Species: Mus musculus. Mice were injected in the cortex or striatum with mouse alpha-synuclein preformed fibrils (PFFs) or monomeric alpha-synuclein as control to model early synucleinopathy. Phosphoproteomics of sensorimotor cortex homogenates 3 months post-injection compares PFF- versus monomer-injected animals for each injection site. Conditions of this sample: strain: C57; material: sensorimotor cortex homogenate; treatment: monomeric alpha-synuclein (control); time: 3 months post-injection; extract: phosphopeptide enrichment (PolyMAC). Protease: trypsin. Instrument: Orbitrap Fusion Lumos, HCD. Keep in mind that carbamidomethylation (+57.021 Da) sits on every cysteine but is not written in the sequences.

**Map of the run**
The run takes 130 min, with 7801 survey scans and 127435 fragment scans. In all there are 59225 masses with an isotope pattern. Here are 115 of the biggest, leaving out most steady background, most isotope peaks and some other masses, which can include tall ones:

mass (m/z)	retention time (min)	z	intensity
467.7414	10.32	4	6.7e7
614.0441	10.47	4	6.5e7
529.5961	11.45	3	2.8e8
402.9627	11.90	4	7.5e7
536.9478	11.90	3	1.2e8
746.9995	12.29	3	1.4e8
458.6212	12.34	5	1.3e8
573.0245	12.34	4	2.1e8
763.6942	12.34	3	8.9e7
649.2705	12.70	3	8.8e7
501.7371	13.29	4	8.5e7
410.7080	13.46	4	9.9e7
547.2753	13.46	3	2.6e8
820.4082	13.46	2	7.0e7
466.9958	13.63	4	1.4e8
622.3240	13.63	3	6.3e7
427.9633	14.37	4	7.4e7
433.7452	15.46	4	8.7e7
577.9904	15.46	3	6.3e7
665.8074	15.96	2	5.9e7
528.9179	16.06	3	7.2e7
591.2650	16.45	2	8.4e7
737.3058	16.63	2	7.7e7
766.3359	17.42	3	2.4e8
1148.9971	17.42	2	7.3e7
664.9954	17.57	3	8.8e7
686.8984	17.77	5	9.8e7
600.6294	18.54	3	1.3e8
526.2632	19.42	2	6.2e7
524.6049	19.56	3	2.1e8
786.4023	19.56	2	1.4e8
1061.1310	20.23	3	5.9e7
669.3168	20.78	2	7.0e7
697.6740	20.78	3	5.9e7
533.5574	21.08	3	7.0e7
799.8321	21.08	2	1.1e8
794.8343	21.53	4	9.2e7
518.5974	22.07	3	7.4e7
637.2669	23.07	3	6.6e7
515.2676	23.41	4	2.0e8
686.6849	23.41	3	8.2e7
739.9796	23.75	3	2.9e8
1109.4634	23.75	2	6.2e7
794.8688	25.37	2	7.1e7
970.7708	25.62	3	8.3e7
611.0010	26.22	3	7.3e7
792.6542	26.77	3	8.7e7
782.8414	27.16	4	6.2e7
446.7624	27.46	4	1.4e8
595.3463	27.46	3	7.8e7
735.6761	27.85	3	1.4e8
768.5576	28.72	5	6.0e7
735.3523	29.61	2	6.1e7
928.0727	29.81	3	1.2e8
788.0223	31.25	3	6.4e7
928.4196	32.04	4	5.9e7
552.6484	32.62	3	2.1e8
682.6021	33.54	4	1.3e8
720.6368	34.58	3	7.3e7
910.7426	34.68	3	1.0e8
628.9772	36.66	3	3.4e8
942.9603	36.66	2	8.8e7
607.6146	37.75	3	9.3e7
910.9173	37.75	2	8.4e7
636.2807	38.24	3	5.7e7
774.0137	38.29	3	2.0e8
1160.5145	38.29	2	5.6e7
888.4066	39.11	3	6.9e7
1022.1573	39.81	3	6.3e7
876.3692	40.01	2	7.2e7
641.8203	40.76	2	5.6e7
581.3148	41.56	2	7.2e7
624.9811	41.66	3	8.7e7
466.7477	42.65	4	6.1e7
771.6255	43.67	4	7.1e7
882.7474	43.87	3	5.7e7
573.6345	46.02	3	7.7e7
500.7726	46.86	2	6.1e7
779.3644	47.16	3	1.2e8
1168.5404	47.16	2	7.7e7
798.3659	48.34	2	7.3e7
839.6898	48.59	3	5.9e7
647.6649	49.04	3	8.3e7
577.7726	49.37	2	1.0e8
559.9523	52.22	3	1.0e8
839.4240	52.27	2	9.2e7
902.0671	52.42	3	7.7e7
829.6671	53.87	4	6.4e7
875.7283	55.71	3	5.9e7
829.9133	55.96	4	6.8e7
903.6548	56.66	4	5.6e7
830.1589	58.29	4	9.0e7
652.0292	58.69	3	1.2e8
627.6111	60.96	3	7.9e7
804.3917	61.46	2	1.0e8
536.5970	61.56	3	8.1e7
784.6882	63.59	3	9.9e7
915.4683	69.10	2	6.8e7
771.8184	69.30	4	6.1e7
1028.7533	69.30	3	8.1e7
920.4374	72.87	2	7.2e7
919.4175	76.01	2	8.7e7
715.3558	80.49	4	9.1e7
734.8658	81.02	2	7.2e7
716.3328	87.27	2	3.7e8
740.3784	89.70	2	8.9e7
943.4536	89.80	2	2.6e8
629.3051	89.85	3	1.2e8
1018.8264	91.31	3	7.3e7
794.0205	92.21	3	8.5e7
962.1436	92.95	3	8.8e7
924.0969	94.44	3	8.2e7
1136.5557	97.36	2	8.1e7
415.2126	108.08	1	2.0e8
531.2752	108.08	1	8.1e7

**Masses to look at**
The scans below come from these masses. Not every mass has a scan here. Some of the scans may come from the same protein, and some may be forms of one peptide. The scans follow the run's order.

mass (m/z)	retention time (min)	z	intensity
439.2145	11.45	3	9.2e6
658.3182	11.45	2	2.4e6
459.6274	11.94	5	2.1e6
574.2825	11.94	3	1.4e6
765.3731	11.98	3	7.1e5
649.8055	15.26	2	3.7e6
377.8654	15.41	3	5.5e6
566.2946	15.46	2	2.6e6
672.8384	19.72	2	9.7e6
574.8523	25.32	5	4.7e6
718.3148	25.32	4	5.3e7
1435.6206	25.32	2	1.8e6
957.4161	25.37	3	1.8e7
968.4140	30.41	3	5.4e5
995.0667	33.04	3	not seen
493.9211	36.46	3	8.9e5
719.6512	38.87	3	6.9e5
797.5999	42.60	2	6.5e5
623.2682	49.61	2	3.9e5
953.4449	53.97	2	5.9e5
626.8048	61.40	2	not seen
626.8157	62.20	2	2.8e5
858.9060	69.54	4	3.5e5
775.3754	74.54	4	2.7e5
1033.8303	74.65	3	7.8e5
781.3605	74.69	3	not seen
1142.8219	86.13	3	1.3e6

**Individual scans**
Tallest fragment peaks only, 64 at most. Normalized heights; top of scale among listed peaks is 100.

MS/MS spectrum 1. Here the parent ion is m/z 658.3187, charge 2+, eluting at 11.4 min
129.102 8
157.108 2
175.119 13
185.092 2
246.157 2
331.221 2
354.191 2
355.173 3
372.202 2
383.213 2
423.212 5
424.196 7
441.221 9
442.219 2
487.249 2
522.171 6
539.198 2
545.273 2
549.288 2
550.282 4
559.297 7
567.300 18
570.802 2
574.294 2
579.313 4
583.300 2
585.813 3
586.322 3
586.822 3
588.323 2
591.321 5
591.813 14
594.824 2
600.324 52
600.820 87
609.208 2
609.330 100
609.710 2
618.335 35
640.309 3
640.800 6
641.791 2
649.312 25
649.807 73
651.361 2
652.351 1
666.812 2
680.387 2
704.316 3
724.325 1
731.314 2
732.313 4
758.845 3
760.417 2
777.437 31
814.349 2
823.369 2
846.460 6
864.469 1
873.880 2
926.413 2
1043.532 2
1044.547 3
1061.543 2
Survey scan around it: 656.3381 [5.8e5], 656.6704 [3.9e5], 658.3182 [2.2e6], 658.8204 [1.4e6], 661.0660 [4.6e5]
Leading candidate: QSRS[Phospho]PLPSHAR
P(correct): 0.95
Interpreted peaks: 157.108 -> y1-H2O+, 175.119 -> y1+, 185.092 -> int. PS, 246.157 -> y2+, 354.191 -> b3-H2O+, 355.173 -> b3-NH3+, 372.202 -> b3+, 383.213 -> y3+, 441.221 -> b4-H3PO4+, 522.171 -> b4-NH3+, 539.198 -> b4+, 549.288 -> y5-H2O+, 567.300 -> y5+, 609.330 -> parent-H3PO4++, 649.312 -> parent-H2O++, 649.807 -> parent-NH3++, 651.361 -> b6-H3PO4+, 680.387 -> y6+, 732.313 -> b6-NH3+, 760.417 -> y7-NH3+, 777.437 -> y7+, 846.460 -> y8-H3PO4+, 1043.532 -> b10-H3PO4+

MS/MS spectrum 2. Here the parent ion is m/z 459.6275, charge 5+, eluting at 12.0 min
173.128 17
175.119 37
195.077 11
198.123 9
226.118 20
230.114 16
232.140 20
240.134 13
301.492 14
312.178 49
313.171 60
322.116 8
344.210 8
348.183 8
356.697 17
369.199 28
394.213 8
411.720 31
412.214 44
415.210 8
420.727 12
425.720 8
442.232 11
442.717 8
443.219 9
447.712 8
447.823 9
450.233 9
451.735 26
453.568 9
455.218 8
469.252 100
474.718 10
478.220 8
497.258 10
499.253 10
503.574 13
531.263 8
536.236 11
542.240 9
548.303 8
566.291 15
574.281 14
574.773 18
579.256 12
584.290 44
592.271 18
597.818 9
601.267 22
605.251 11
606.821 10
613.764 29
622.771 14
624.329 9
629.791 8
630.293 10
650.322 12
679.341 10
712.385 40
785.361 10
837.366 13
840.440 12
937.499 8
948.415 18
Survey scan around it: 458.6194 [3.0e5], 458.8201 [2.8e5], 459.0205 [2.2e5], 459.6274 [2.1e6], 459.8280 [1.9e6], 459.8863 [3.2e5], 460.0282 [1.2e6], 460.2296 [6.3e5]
Leading candidate: DSHTRTTHYGSLPQKSQHGR with an M+1 precursor
P(correct): 0.90
Interpreted peaks: 175.119 -> y1+, 198.123 -> int. PQ-CO, 226.118 -> int. PQ, 232.140 -> y2+, 313.171 -> y8+++, 322.116 -> b3-H2O+, 348.183 -> y6-NH3++, 356.697 -> y6++, 369.199 -> y3+, 411.720 -> y7-H2O++, 412.214 -> y7-NH3++, 420.727 -> y7++, 469.252 -> y8++, 497.258 -> y4+, 566.291 -> y15+++, 579.256 -> b5-H2O+, 584.290 -> y5+, 597.818 -> y11++, 613.764 -> b11-NH3++, 712.385 -> y6+, 840.440 -> y7+, 937.499 -> y8+

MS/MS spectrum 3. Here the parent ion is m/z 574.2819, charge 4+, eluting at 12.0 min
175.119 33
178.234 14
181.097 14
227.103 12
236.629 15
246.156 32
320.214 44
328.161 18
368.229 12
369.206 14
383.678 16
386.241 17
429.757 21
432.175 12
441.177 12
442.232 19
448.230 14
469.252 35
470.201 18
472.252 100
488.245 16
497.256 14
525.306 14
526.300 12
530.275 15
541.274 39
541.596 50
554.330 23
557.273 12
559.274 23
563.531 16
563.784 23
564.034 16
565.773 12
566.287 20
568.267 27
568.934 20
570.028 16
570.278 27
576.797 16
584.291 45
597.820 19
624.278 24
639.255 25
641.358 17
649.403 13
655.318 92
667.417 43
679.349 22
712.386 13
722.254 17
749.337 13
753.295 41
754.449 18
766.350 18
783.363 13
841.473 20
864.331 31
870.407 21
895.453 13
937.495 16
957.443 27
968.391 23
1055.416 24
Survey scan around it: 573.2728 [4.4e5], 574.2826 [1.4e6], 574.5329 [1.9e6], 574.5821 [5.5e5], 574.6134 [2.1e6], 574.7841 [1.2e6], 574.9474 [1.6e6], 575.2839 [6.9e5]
Leading candidate: DSHTRTTHYGSLPQKSQHGR with an M+1 precursor
P(correct): 0.90
Interpreted peaks: 175.119 -> y1+, 369.206 -> y3+, 441.177 -> b4+, 469.252 -> y8++, 497.256 -> y4+, 566.287 -> y15+++, 584.291 -> y5+, 597.820 -> y11++, 679.349 -> y12++, 712.386 -> y6+, 937.495 -> y8+

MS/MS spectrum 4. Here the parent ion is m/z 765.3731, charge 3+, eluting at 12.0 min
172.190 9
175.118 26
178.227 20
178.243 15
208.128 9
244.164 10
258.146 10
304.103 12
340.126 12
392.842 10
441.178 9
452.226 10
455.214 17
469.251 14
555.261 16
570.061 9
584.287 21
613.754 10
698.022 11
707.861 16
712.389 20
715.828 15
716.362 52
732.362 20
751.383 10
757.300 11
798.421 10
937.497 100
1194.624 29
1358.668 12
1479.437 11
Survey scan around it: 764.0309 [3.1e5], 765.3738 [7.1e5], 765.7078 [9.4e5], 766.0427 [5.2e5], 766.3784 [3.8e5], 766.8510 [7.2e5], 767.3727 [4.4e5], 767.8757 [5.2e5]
Leading candidate: DSHTRTTHYGSLPQKSQHGR with an M+1 precursor
P(correct): 0.90
Interpreted peaks: 175.118 -> y1+, 258.146 -> int. GSL, 340.126 -> b3+, 441.178 -> b4+, 469.251 -> y8++, 584.287 -> y5+, 613.754 -> b11-NH3++, 712.389 -> y6+, 798.421 -> y14++, 937.497 -> y8+, 1194.624 -> y11+

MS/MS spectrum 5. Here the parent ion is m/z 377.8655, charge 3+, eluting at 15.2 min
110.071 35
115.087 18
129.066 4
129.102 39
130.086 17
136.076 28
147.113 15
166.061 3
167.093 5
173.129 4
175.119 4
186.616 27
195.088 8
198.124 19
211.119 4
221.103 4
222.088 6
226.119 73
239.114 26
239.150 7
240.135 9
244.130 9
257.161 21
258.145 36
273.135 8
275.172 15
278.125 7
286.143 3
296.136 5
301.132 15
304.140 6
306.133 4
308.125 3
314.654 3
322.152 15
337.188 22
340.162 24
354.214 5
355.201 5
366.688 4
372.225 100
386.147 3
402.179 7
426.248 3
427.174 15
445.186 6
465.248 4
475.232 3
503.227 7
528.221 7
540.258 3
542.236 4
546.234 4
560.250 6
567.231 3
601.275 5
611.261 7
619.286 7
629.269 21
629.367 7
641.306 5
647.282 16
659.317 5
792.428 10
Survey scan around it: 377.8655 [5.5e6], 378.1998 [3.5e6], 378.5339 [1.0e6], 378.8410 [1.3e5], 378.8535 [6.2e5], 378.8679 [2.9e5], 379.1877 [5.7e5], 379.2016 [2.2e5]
Leading candidate: TTHYGSLPQK
P(correct): 0.99
Interpreted peaks: 110.071 -> imm. H, 129.102 -> y1-H2O+, 130.086 -> y1-NH3+, 136.076 -> imm. Y, 147.113 -> y1+, 186.616 -> y3++, 198.124 -> int. PQ-CO, 211.119 -> int. TH-CO, 221.103 -> int. TH-H2O, 226.119 -> int. PQ, 239.114 -> int. TH, 257.161 -> y2-H2O+, 258.145 -> y2-NH3+, 273.135 -> int. HY-CO, 275.172 -> y2+, 301.132 -> int. HY, 308.125 -> int. YGS, 322.152 -> b3-H2O+, 340.162 -> b3+, 354.214 -> y3-H2O+, 355.201 -> y3-NH3+, 372.225 -> y3+, 402.179 -> int. THY, 445.186 -> int. HYGS, 465.248 -> y8++, 475.232 -> a4+, 503.227 -> b4+, 542.236 -> b5-H2O+, 560.250 -> b5+, 619.286 -> a6+, 629.269 -> b6-H2O+, 629.367 -> y6+, 647.282 -> b6+, 792.428 -> y7+

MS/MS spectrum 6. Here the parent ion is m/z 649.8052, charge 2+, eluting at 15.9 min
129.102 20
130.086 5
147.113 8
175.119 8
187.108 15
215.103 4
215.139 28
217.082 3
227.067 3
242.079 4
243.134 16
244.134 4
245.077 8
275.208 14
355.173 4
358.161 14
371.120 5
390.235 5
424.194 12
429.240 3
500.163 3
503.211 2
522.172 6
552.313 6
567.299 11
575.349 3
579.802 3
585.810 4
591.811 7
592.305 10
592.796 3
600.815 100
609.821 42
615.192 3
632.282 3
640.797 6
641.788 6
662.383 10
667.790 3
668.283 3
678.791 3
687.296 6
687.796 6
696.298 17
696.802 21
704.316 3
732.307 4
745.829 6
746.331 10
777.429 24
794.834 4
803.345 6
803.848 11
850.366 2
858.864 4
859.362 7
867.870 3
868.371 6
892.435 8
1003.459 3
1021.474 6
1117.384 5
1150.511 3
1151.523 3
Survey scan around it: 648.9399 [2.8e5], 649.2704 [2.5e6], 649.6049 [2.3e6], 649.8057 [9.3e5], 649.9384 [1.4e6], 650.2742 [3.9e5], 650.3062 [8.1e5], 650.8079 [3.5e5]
Against scan 1, this peptide measures about 17.03 Da lighter. Shared peaks include scan 1's y1+, y5+ and y7+. Shifted by that mass: scan 1's b3+ to 355.173, b4+ to 522.172.
Leading candidate: [Gln->pyro-Glu]-QSRS[Phospho]PLPSHAR
P(correct): 0.90
Interpreted peaks: 175.119 -> y1+, 355.173 -> b3+, 424.194 -> b4-H3PO4+, 522.172 -> b4+, 567.299 -> y5+, 600.815 -> parent-H3PO4++, 640.797 -> parent-H2O++, 704.316 -> a6+, 732.307 -> b6+, 777.429 -> y7+

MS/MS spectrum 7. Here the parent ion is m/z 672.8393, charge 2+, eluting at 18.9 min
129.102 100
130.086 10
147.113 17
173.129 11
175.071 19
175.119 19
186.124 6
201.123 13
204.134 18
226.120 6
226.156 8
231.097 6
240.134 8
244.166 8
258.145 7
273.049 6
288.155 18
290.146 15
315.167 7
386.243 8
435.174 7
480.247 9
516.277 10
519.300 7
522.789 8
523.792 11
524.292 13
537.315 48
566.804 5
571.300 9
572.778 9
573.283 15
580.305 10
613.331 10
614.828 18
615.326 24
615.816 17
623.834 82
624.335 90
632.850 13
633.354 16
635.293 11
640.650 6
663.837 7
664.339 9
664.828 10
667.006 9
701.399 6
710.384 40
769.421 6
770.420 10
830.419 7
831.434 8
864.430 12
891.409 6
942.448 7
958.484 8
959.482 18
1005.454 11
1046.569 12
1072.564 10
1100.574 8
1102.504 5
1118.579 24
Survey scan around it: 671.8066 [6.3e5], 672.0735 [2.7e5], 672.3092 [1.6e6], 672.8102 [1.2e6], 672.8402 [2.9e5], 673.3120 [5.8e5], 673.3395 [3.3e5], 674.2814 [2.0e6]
Leading candidate: VTPRT[Phospho]PPPSQGK
P(correct): 0.99
Interpreted peaks: 129.102 -> y1-H2O+, 130.086 -> y1-NH3+, 147.113 -> y1+, 173.129 -> a2+, 186.124 -> y2-H2O+, 201.123 -> b2+, 204.134 -> y2+, 315.167 -> y3-NH3+, 435.174 -> int. PRT[Phospho], 516.277 -> y5+, 523.792 -> y10-H3PO4++, 524.292 -> y10-H3PO4++ M+1, 537.315 -> b5-H3PO4+, 572.778 -> y10++, 613.331 -> y6+, 635.293 -> b5+, 663.837 -> parent-H2O++, 664.339 -> parent-H2O++ M+1, 710.384 -> y7+, 1046.569 -> y10-H3PO4+

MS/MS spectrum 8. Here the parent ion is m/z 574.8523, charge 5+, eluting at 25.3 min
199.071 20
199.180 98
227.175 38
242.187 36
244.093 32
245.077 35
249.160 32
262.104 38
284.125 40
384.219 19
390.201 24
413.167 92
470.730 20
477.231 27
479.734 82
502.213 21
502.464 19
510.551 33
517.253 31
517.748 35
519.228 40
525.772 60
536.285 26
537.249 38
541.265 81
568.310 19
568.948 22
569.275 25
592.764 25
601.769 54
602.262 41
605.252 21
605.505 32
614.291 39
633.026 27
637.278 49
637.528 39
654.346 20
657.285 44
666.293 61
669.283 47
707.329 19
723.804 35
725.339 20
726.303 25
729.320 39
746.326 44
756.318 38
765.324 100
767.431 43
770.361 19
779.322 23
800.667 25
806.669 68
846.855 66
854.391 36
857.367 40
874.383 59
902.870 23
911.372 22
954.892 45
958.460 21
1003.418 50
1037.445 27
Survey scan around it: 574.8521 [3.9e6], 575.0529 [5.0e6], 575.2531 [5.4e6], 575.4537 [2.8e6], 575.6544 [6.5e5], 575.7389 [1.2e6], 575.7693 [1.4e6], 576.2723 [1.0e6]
Leading candidate: LLKPGEEPSEYT[Phospho]DEEDTKDHSKQD
P(correct): 0.90
Interpreted peaks: 199.180 -> a2+, 227.175 -> b2+, 242.187 -> int. LK, 244.093 -> y2-H2O+, 245.077 -> y2-NH3+, 262.104 -> y2+, 284.125 -> int. PGE, 384.219 -> b7++, 390.201 -> y3+, 413.167 -> int. PGEE, 470.730 -> y8-H2O++, 477.231 -> y4+, 479.734 -> y8++, 537.249 -> y9++, 592.764 -> y10-H2O++, 601.769 -> y10++, 614.291 -> y5+, 657.285 -> y11-H2O++, 666.293 -> y11++, 723.804 -> y12++, 729.320 -> y6+, 765.324 -> y13-H3PO4++, 767.431 -> b7+, 846.855 -> y14-H3PO4++, 911.372 -> y15-H3PO4++, 954.892 -> y16-H3PO4++, 958.460 -> y8+, 1003.418 -> y17-H3PO4++

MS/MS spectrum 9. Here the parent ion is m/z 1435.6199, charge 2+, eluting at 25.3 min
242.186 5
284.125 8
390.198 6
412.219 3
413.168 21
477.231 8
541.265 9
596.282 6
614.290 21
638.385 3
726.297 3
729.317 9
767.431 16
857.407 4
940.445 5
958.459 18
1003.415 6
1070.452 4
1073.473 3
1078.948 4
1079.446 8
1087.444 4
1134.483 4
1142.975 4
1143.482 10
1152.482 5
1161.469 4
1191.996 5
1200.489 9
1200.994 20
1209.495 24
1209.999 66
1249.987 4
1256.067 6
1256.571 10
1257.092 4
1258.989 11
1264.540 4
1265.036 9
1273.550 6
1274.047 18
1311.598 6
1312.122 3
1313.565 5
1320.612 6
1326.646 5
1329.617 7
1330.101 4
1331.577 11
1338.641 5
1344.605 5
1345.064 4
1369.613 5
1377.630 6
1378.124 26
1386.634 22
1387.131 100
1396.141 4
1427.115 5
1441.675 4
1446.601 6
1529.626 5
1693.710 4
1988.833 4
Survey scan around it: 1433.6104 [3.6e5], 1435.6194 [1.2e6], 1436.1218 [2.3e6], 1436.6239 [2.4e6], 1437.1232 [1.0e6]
The same neutral mass as scan 8, at another charge and at about the same time. A modification may sit on another residue here, which would move the fragments between the two sites. The peaks in common include scan 8's b7+, y3+, y4+, y5+, y6+ and y8+.
Leading candidate: LLKPGEEPS[Phospho]EYTDEEDTKDHSKQD
P(correct): 0.50
Not ruled out: LLKPGEEPSEYT[Phospho]DEEDTKDHSKQD, probability 0.45
The site of the modification is ambiguous.
Interpreted peaks, taking the likeliest candidate: 284.125 -> int. PGE, 390.198 -> y3+, 412.219 -> int. KPGE, 413.168 -> int. PGEE, 477.231 -> y4+, 596.282 -> y5-H2O+, 614.290 -> y5+, 638.385 -> b6+, 729.317 -> y6+, 767.431 -> b7+, 857.407 -> y7+, 940.445 -> y8-H2O+, 958.459 -> y8+, 1003.415 -> y17-H3PO4++, 1209.495 -> y21-H3PO4++, 1209.999 -> y21-H3PO4++ M+1, 1273.550 -> y22-H3PO4++, 1274.047 -> y22-H3PO4++ M+1, 1313.565 -> y11-H2O+, 1326.646 -> b12-H3PO4+, 1331.577 -> y11+, 1386.634 -> parent-H3PO4++, 1427.115 -> parent-NH3++, 1441.675 -> b13-H3PO4+, 1446.601 -> y12+, 1529.626 -> y13-H2O+

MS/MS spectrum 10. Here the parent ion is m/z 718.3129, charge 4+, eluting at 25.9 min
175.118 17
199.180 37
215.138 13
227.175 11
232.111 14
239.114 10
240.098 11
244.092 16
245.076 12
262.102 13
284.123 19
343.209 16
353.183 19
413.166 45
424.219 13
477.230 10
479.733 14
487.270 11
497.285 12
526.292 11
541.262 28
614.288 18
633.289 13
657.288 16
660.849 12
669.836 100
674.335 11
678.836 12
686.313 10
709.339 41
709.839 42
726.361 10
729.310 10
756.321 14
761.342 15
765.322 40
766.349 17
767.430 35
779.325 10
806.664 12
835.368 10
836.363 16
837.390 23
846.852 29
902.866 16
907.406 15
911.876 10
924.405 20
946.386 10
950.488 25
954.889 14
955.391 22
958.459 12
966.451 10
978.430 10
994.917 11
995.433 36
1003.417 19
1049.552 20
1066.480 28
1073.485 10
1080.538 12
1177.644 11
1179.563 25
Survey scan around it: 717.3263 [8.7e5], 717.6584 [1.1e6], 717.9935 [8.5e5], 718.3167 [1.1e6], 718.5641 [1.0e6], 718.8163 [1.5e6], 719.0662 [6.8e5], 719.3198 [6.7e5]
Same neutral mass as scan 8, at another charge. The peaks in common include that scan's b2+, b7+, y2+, y4+, y5+, y6+, y8+ and y8++.
Leading candidate: LLKPGEEPSEYT[Phospho]DEEDTKDHSKQD
P(correct): 0.90
Interpreted peaks: 199.180 -> a2+, 227.175 -> b2+, 244.092 -> y2-H2O+, 245.076 -> y2-NH3+, 262.102 -> y2+, 284.123 -> int. PGE, 413.166 -> int. PGEE, 477.230 -> y4+, 479.733 -> y8++, 614.288 -> y5+, 657.288 -> y11-H2O++, 729.310 -> y6+, 765.322 -> y13-H3PO4++, 767.430 -> b7+, 846.852 -> y14-H3PO4++, 954.889 -> y16-H3PO4++, 955.391 -> y16-H3PO4++ M+1, 958.459 -> y8+, 1003.417 -> y17-H3PO4++, 1073.485 -> y9+

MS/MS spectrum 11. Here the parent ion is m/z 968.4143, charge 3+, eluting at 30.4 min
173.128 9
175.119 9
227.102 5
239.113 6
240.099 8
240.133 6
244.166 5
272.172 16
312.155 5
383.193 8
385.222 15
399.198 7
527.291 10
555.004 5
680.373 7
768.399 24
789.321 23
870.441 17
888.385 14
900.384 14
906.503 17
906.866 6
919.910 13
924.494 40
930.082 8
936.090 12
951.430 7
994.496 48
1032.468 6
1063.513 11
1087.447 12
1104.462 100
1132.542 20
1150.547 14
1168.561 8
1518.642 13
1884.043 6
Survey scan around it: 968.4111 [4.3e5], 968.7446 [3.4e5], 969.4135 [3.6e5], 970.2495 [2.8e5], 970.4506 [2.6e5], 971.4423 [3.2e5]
Leading candidate: RLDCEDVTDPSTEHSS[Phospho]PEGPSPGPTR
P(correct): 0.85
Interpreted peaks: 175.119 -> y1+, 227.102 -> int. PE, 385.222 -> b3+, 527.291 -> y5+, 768.399 -> y8+, 789.321 -> b6+, 888.385 -> b7+, 900.384 -> y17++, 994.496 -> y10+, 1063.513 -> y11-H3PO4+, 1087.447 -> b9-NH3+, 1104.462 -> b9+, 1150.547 -> y12-H3PO4+, 1518.642 -> b13+

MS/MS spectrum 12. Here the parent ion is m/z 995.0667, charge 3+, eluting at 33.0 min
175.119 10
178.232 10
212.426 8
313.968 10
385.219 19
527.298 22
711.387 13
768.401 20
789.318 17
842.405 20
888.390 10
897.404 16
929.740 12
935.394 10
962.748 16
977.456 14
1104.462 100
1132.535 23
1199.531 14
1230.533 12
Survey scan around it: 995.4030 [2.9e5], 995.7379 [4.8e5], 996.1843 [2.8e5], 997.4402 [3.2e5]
Against scan 11, this peptide measures about 79.96 Da heavier. Recurring here: scan 11's b3+, b6+, b7+, b9+, y1+, y5+ and y8+.
Leading candidate: RLDCEDVTDPSTEHS[Phospho]S[Phospho]PEGPSPGPTR
P(correct): 0.55
Not ruled out: RLDCEDVTDPS[Phospho]TEHSS[Phospho]PEGPSPGPTR, probability 0.10; RLDCEDVTDPST[Phospho]EHSS[Phospho]PEGPSPGPTR, probability 0.05; RLDCEDVTDPS[Phospho]TEHS[Phospho]SPEGPSPGPTR, probability 0.05
The site of the modification is ambiguous.
Interpreted peaks, taking the likeliest candidate: 175.119 -> y1+, 385.219 -> b3+, 527.298 -> y5+, 711.387 -> y7+, 768.401 -> y8+, 789.318 -> b6+, 888.390 -> b7+, 977.456 -> y10-NH3+, 1104.462 -> b9+, 1230.533 -> y12-H3PO4+

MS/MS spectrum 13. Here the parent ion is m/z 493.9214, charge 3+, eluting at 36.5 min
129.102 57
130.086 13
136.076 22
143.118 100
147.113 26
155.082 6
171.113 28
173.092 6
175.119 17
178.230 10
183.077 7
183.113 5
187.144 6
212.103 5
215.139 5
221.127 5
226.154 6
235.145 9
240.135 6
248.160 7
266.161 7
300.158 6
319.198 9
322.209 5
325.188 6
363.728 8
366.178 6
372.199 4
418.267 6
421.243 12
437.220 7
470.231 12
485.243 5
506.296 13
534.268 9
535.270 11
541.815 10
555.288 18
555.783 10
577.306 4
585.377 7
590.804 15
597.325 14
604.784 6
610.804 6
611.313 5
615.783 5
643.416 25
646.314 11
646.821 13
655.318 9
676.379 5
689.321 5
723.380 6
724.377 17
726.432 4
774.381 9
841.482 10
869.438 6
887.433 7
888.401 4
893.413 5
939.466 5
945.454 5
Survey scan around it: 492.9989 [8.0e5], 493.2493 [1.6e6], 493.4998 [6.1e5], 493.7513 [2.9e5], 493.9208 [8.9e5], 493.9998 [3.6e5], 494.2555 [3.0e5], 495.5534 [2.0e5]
Leading candidate: GLEAGLDT[Phospho]PKVATK
P(correct): 0.99
Interpreted peaks: 129.102 -> y1-H2O+, 130.086 -> y1-NH3+, 143.118 -> a2+, 147.113 -> y1+, 155.082 -> int. AT-H2O, 171.113 -> b2+, 173.092 -> int. AT, 226.154 -> int. PK, 248.160 -> y2+, 300.158 -> b3+, 319.198 -> y3+, 322.209 -> y6++, 363.728 -> y7-H3PO4++, 418.267 -> y4+, 421.243 -> y8-H3PO4++, 437.220 -> y12+++, 470.231 -> y8++, 506.296 -> y10-H3PO4++, 541.815 -> y11-H3PO4++, 555.288 -> y10++, 590.804 -> y11++, 643.416 -> y6+, 646.314 -> y12-H2O++, 646.821 -> y12-H2O++ M+1, 655.318 -> y12++, 841.482 -> y8-H3PO4+, 939.466 -> y8+

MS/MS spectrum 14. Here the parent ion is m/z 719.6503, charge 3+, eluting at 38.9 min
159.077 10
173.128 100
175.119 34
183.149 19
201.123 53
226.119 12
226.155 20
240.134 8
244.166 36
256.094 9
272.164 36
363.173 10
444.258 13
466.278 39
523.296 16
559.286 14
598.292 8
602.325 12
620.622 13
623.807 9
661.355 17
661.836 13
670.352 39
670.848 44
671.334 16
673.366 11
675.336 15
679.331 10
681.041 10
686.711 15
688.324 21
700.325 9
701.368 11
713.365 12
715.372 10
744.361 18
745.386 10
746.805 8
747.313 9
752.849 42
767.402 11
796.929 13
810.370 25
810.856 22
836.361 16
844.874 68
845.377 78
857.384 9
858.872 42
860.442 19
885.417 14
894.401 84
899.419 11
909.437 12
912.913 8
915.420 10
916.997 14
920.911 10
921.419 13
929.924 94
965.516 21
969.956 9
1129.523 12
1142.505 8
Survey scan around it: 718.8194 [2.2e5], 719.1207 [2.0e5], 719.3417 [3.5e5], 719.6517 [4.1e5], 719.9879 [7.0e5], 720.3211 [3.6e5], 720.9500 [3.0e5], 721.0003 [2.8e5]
Leading candidate: SLAVS[Phospho]DEEEAEEEAEKRR
P(correct): 0.99
Interpreted peaks: 173.128 -> a2+, 175.119 -> y1+, 201.123 -> b2+, 244.166 -> a3+, 272.164 -> b3+, 559.286 -> y9++, 623.807 -> y10++, 679.331 -> y11-H2O++, 688.324 -> y11++, 752.849 -> y12++, 810.370 -> y13++, 844.874 -> y14-H3PO4++, 845.377 -> y14-H3PO4++ M+1, 894.401 -> y15-H3PO4++, 929.924 -> y16-H3PO4++, 1142.505 -> b11-H3PO4+

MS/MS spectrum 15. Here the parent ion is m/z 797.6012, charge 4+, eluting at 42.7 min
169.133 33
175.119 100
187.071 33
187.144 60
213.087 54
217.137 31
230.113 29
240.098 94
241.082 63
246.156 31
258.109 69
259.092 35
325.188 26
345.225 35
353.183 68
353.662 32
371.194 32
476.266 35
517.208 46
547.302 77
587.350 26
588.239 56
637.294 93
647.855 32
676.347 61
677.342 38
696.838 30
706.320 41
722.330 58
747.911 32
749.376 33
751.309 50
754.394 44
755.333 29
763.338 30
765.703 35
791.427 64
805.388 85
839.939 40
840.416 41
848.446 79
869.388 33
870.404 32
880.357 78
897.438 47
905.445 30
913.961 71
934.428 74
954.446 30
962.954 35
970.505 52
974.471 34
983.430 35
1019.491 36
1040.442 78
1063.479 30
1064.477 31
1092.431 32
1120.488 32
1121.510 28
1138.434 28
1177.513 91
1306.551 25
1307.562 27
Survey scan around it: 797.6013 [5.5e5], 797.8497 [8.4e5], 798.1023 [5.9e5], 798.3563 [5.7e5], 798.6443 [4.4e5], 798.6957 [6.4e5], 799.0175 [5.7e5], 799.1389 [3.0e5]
Leading candidate: LMKPPS[Phospho]PEHQSPDTQQEGGEEEEAMVAR
P(correct): 0.60
Not ruled out: LMKPPSPEHQS[Phospho]PDTQQEGGEEEEAMVAR, probability 0.25
The site of the modification is ambiguous.
Interpreted peaks, taking the likeliest candidate: 175.119 -> y1+, 217.137 -> a2+, 246.156 -> y2+, 345.225 -> y3+, 476.266 -> y4+, 547.302 -> y5+, 676.347 -> y6+, 805.388 -> y7+, 934.428 -> y8+, 1063.479 -> y9+, 1064.477 -> y9+ M+1, 1120.488 -> y10+, 1177.513 -> y11+, 1306.551 -> y12+, 1307.562 -> b24-H3PO4++

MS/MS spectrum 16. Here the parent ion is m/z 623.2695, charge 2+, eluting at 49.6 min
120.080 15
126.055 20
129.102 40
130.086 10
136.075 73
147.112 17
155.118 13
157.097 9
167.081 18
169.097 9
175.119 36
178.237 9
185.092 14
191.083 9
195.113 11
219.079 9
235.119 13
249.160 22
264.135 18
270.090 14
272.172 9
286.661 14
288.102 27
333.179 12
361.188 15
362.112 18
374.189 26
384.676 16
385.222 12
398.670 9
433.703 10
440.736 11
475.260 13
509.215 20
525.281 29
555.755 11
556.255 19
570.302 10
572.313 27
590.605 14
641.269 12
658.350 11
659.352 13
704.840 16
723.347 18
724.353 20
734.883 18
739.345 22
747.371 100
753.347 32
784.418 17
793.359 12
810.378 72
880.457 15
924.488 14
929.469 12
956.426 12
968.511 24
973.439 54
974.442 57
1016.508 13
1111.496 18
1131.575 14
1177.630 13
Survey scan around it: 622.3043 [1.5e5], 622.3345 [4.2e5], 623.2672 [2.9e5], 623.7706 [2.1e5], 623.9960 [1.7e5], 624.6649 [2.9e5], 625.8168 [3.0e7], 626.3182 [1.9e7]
Leading candidate: MSS[Phospho]IPSMVGEK
P(correct): 0.98
Interpreted peaks: 129.102 -> y1-H2O+, 130.086 -> y1-NH3+, 147.112 -> y1+, 191.083 -> a2+, 219.079 -> b2+, 288.102 -> b3-H3PO4+, 333.179 -> y3+, 374.189 -> y7++, 747.371 -> y7+, 929.469 -> y9-H3PO4+, 1016.508 -> y10-H3PO4+

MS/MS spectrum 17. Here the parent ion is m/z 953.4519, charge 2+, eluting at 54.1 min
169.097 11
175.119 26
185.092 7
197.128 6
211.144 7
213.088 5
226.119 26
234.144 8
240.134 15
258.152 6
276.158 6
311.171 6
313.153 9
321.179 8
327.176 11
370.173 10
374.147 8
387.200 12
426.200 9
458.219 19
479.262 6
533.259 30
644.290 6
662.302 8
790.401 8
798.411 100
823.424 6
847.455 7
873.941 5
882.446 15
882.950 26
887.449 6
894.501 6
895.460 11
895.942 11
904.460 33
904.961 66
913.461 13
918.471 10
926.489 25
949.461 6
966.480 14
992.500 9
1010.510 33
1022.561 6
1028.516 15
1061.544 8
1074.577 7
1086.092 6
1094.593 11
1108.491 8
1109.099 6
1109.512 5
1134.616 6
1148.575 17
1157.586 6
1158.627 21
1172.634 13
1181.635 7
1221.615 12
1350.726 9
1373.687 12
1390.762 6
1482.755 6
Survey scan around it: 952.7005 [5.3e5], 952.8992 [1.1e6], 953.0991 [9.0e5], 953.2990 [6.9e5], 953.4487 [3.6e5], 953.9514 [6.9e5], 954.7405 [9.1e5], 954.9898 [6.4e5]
Leading candidate: RTS[Phospho]MPLLNDPQSVPDR
P(correct): 0.75
Not ruled out: RT[Phospho]SMPLLNDPQSVPDR, probability 0.15
The site of the modification is ambiguous.
Interpreted peaks, taking the likeliest candidate: 175.119 -> y1+, 258.152 -> b2+, 313.153 -> int. PQS, 327.176 -> b3-H3PO4+, 370.173 -> y3-NH3+, 387.200 -> y3+, 458.219 -> b4-H3PO4+, 798.411 -> y7+, 904.460 -> parent-H3PO4++, 904.961 -> parent-H3PO4++ M+1, 1010.510 -> b9-H3PO4+, 1108.491 -> b9+, 1350.726 -> y12+

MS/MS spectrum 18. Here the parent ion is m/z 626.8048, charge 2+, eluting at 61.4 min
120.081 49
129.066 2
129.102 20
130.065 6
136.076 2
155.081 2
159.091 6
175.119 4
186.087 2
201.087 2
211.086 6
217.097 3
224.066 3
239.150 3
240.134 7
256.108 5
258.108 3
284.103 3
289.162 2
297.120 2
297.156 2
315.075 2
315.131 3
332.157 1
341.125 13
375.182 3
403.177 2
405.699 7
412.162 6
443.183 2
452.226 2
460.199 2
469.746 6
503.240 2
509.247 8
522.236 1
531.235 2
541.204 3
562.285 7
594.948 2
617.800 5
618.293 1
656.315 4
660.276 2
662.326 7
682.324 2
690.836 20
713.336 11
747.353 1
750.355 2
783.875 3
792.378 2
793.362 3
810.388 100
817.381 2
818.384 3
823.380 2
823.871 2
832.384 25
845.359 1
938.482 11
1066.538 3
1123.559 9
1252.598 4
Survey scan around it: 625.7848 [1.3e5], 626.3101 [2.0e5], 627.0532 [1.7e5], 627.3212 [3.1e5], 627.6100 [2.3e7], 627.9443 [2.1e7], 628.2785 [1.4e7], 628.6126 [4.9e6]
Leading candidate: EGQKPGFGYGGR
P(correct): 0.99
Interpreted peaks: 120.081 -> imm. F, 136.076 -> imm. Y, 155.081 -> int. PG, 175.119 -> y1+, 186.087 -> int. GQ, 289.162 -> y3+, 297.120 -> b3-H2O+, 315.131 -> b3+, 405.699 -> y8++, 452.226 -> y4+, 469.746 -> y9++, 509.247 -> y5+, 522.236 -> int. PGFGY, 531.235 -> b11-NH3++, 562.285 -> y11++, 617.800 -> parent-H2O++, 618.293 -> parent-NH3++, 656.315 -> y6+, 713.336 -> y7+, 793.362 -> y8-NH3+, 810.388 -> y8+, 938.482 -> y9+, 1066.538 -> y10+, 1123.559 -> y11+, 1252.598 -> parent+

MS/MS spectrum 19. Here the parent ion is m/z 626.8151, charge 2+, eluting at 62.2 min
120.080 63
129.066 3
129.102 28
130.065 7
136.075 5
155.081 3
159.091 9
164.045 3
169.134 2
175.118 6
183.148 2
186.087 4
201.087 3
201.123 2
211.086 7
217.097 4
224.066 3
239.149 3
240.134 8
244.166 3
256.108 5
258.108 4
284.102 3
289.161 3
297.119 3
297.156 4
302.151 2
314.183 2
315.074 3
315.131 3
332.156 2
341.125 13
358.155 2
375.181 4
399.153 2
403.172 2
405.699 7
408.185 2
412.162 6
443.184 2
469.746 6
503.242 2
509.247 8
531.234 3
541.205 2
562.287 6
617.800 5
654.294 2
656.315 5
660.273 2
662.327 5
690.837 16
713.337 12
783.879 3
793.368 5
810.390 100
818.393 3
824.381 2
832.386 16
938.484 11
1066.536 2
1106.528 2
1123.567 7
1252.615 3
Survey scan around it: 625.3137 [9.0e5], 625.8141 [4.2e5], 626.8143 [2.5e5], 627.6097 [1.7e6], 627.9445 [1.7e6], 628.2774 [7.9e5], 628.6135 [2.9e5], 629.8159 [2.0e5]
Same precursor as scan 18. Recurring here: that scan's y7+, y8+, y8++, y9+, y9++, y10+, y11+ and y11++.
Leading candidate: EGQKPGFGYGGR
P(correct): 0.90
Interpreted peaks: 120.080 -> imm. F, 136.075 -> imm. Y, 155.081 -> int. PG, 175.118 -> y1+, 186.087 -> int. GQ, 289.161 -> y3+, 297.119 -> b3-H2O+, 302.151 -> int. PGF, 314.183 -> int. GQK, 315.131 -> b3+, 405.699 -> y8++, 469.746 -> y9++, 509.247 -> y5+, 531.234 -> b11-NH3++, 562.287 -> y11++, 617.800 -> parent-H2O++, 656.315 -> y6+, 713.337 -> y7+, 793.368 -> y8-NH3+, 810.390 -> y8+, 938.484 -> y9+, 1066.536 -> y10+, 1106.528 -> y11-NH3+, 1123.567 -> y11+, 1252.615 -> parent+

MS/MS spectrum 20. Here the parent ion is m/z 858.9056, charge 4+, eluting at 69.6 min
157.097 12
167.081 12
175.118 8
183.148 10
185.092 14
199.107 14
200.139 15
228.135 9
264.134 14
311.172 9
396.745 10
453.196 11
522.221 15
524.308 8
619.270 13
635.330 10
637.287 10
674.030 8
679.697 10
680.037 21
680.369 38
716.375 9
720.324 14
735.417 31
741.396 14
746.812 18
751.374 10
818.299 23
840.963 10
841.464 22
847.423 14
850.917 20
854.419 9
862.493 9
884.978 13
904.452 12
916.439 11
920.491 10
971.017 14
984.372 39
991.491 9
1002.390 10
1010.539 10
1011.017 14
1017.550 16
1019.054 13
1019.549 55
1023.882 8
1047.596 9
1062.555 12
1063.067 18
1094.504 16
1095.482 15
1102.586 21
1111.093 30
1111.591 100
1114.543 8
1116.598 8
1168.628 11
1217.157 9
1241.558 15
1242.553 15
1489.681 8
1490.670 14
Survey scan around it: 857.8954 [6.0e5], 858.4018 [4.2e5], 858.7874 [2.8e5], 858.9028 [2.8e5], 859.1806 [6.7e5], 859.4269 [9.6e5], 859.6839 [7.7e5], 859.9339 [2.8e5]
Leading candidate: no peptide assigned

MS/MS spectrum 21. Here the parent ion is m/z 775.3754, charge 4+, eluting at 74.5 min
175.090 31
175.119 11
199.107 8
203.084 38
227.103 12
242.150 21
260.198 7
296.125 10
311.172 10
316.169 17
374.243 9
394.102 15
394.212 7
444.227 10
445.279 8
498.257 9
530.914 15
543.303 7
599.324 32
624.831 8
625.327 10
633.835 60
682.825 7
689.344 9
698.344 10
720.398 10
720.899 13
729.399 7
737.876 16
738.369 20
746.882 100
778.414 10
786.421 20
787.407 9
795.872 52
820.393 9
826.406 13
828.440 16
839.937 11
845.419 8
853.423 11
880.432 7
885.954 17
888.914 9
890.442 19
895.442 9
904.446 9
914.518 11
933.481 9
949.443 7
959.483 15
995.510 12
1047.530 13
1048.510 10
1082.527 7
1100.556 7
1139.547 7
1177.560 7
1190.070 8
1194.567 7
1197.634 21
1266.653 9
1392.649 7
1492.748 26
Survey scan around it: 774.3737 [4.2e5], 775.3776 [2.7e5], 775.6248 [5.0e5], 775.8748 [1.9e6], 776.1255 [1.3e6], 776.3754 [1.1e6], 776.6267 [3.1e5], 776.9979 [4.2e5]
Leading candidate: S[Phospho]LQTLPTDSSAFDTDTFCPPRPKPLAR
P(correct): 0.75
Not ruled out: SLQT[Phospho]LPTDSSAFDTDTFCPPRPKPLAR, probability 0.15
The site of the modification is ambiguous.
Interpreted peaks, taking the likeliest candidate: 175.119 -> y1+, 311.172 -> b3-H3PO4+, 720.398 -> y12++, 720.899 -> y12++ M+1, 828.440 -> y14++, 885.954 -> y15++, 959.483 -> y16++, 1139.547 -> y20++, 1190.070 -> y21++

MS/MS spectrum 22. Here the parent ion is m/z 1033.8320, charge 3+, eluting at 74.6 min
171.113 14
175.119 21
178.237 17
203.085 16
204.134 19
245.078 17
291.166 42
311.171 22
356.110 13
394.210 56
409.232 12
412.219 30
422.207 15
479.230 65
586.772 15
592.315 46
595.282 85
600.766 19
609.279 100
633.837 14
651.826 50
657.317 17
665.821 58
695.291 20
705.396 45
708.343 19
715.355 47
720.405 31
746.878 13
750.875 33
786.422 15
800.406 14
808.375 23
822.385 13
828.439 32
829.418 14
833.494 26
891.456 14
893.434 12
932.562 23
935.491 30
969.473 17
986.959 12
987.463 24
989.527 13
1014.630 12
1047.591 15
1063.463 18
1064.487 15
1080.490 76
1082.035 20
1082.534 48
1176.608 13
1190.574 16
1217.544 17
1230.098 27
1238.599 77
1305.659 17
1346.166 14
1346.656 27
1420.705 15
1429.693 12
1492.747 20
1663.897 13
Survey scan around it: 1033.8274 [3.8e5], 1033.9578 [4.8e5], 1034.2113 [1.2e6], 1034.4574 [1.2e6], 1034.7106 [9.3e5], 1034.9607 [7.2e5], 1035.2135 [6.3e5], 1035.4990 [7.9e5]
Leading candidate: S[Phospho]LQTLPTDSSAFDTDTFCPPRPKPLAR with an M+1 precursor
P(correct): 0.80
Not ruled out: SLQT[Phospho]LPTDSSAFDTDTFCPPRPKPLAR with an M+1 precursor, probability 0.10
The site of the modification is ambiguous.
Interpreted peaks, taking the likeliest candidate: 175.119 -> y1+, 311.171 -> b3-H3PO4+, 412.219 -> b4-H3PO4+, 720.405 -> y12++, 828.439 -> y14++, 1082.035 -> y19++, 1082.534 -> y19++ M+1, 1238.599 -> y22++

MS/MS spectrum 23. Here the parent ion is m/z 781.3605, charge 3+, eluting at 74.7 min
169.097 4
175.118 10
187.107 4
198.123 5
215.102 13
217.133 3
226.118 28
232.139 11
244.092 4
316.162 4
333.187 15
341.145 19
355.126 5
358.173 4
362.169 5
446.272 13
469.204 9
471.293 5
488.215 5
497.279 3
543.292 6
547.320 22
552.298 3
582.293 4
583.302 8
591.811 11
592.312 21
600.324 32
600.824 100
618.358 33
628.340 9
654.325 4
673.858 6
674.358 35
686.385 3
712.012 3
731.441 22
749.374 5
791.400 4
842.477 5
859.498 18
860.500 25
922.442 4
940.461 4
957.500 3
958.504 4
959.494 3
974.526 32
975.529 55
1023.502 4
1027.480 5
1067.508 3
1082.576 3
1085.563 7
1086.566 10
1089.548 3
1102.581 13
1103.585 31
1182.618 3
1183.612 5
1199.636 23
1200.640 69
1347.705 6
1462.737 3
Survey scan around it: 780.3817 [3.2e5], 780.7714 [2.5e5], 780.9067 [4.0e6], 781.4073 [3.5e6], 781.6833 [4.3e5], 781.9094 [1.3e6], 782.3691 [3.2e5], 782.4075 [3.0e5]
Leading candidate: SQCT[Phospho]PKVDFPQDQLATLTGR
P(correct): 0.65
Not ruled out: S[Phospho]QCTPKVDFPQDQLATLTGR, probability 0.25
The site of the modification is ambiguous.
Interpreted peaks, taking the likeliest candidate: 175.118 -> y1+, 232.139 -> y2+, 316.162 -> y3-NH3+, 333.187 -> y3+, 341.145 -> int. PQD, 362.169 -> int. VDF, 446.272 -> y4+, 469.204 -> int. PQDQ, 488.215 -> int. DFPQ, 547.320 -> y5+, 591.811 -> y11-NH3++, 600.324 -> y11++, 618.358 -> y6+, 673.858 -> y12++, 731.441 -> y7+, 842.477 -> y8-NH3+, 859.498 -> y8+, 957.500 -> y9-NH3+, 958.504 -> y9-NH3+ M+1, 974.526 -> y9+, 1085.563 -> y10-NH3+, 1102.581 -> y10+, 1182.618 -> y11-NH3+, 1199.636 -> y11+

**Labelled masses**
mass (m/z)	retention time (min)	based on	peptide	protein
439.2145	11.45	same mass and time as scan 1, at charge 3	QSRS[Phospho]PLPSHAR	Mbp
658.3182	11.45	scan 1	QSRS[Phospho]PLPSHAR	Mbp
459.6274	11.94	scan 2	DSHTRTTHYGSLPQKSQHGR with an M+1 precursor	Mbp (or a close relative)
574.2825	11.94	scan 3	DSHTRTTHYGSLPQKSQHGR with an M+1 precursor	Mbp (or a close relative)
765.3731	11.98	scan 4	DSHTRTTHYGSLPQKSQHGR with an M+1 precursor	Mbp (or a close relative)
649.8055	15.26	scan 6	[Gln->pyro-Glu]-QSRS[Phospho]PLPSHAR	Mbp
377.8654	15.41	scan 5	TTHYGSLPQK	Mbp (or a close relative)
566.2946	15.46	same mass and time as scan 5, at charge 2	TTHYGSLPQK	Mbp (or a close relative)
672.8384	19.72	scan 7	VTPRT[Phospho]PPPSQGK	Mbp (or a close relative)
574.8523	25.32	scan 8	LLKPGEEPSEYT[Phospho]DEEDTKDHSKQD	Pgrmc2
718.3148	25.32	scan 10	LLKPGEEPSEYT[Phospho]DEEDTKDHSKQD	Pgrmc2
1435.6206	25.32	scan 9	LLKPGEEPS[Phospho]EYTDEEDTKDHSKQD (site uncertain)	Pgrmc2
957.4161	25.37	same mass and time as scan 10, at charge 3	LLKPGEEPSEYT[Phospho]DEEDTKDHSKQD	Pgrmc2
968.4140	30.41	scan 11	RLDCEDVTDPSTEHSS[Phospho]PEGPSPGPTR	Tmem200c
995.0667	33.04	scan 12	RLDCEDVTDPSTEHS[Phospho]S[Phospho]PEGPSPGPTR (uncertain)	Tmem200c, if the peptide is right
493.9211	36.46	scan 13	GLEAGLDT[Phospho]PKVATK	Elfn2
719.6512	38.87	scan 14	SLAVS[Phospho]DEEEAEEEAEKRR	Morc2a
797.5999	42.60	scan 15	LMKPPS[Phospho]PEHQSPDTQQEGGEEEEAMVAR (site uncertain)	Morc2a
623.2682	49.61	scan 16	MSS[Phospho]IPSMVGEK	Elfn2
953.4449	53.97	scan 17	RTS[Phospho]MPLLNDPQSVPDR (site uncertain)	Dgki
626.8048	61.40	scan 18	EGQKPGFGYGGR	Mbp (or a close relative)
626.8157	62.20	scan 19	EGQKPGFGYGGR	Mbp (or a close relative)
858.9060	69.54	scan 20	unlabelled	-
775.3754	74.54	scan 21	S[Phospho]LQTLPTDSSAFDTDTFCPPRPKPLAR (site uncertain)	Mief1
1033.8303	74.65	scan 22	S[Phospho]LQTLPTDSSAFDTDTFCPPRPKPLAR with an M+1 precursor (site uncertain)	Mief1
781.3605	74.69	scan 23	SQCT[Phospho]PKVDFPQDQLATLTGR (site uncertain)	Mdh2
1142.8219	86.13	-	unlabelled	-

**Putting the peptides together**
- Scans 1, 2, 3, 4, 5, 6, 7, 18 and 19: 5 peptides of Isoform 4 of Myelin basic protein (Mbp, P04370-4). These scans cover residues 63-73, 84-103, 118-129 and 143-154 of its 195 residues. 4 of the peptides could also come from a close relative.
- Scans 13 and 16: 2 peptides of Protein phosphatase 1 regulatory subunit 29 (Elfn2, Q68FM6). These scans cover residues 470-480 and 486-499 of its 823 residues.
- Scans 14 and 15: 2 peptides of ATPase MORC2A (Morc2a, Q69ZX6). These scans cover residues 737-754 and 849-876 of its 1030 residues.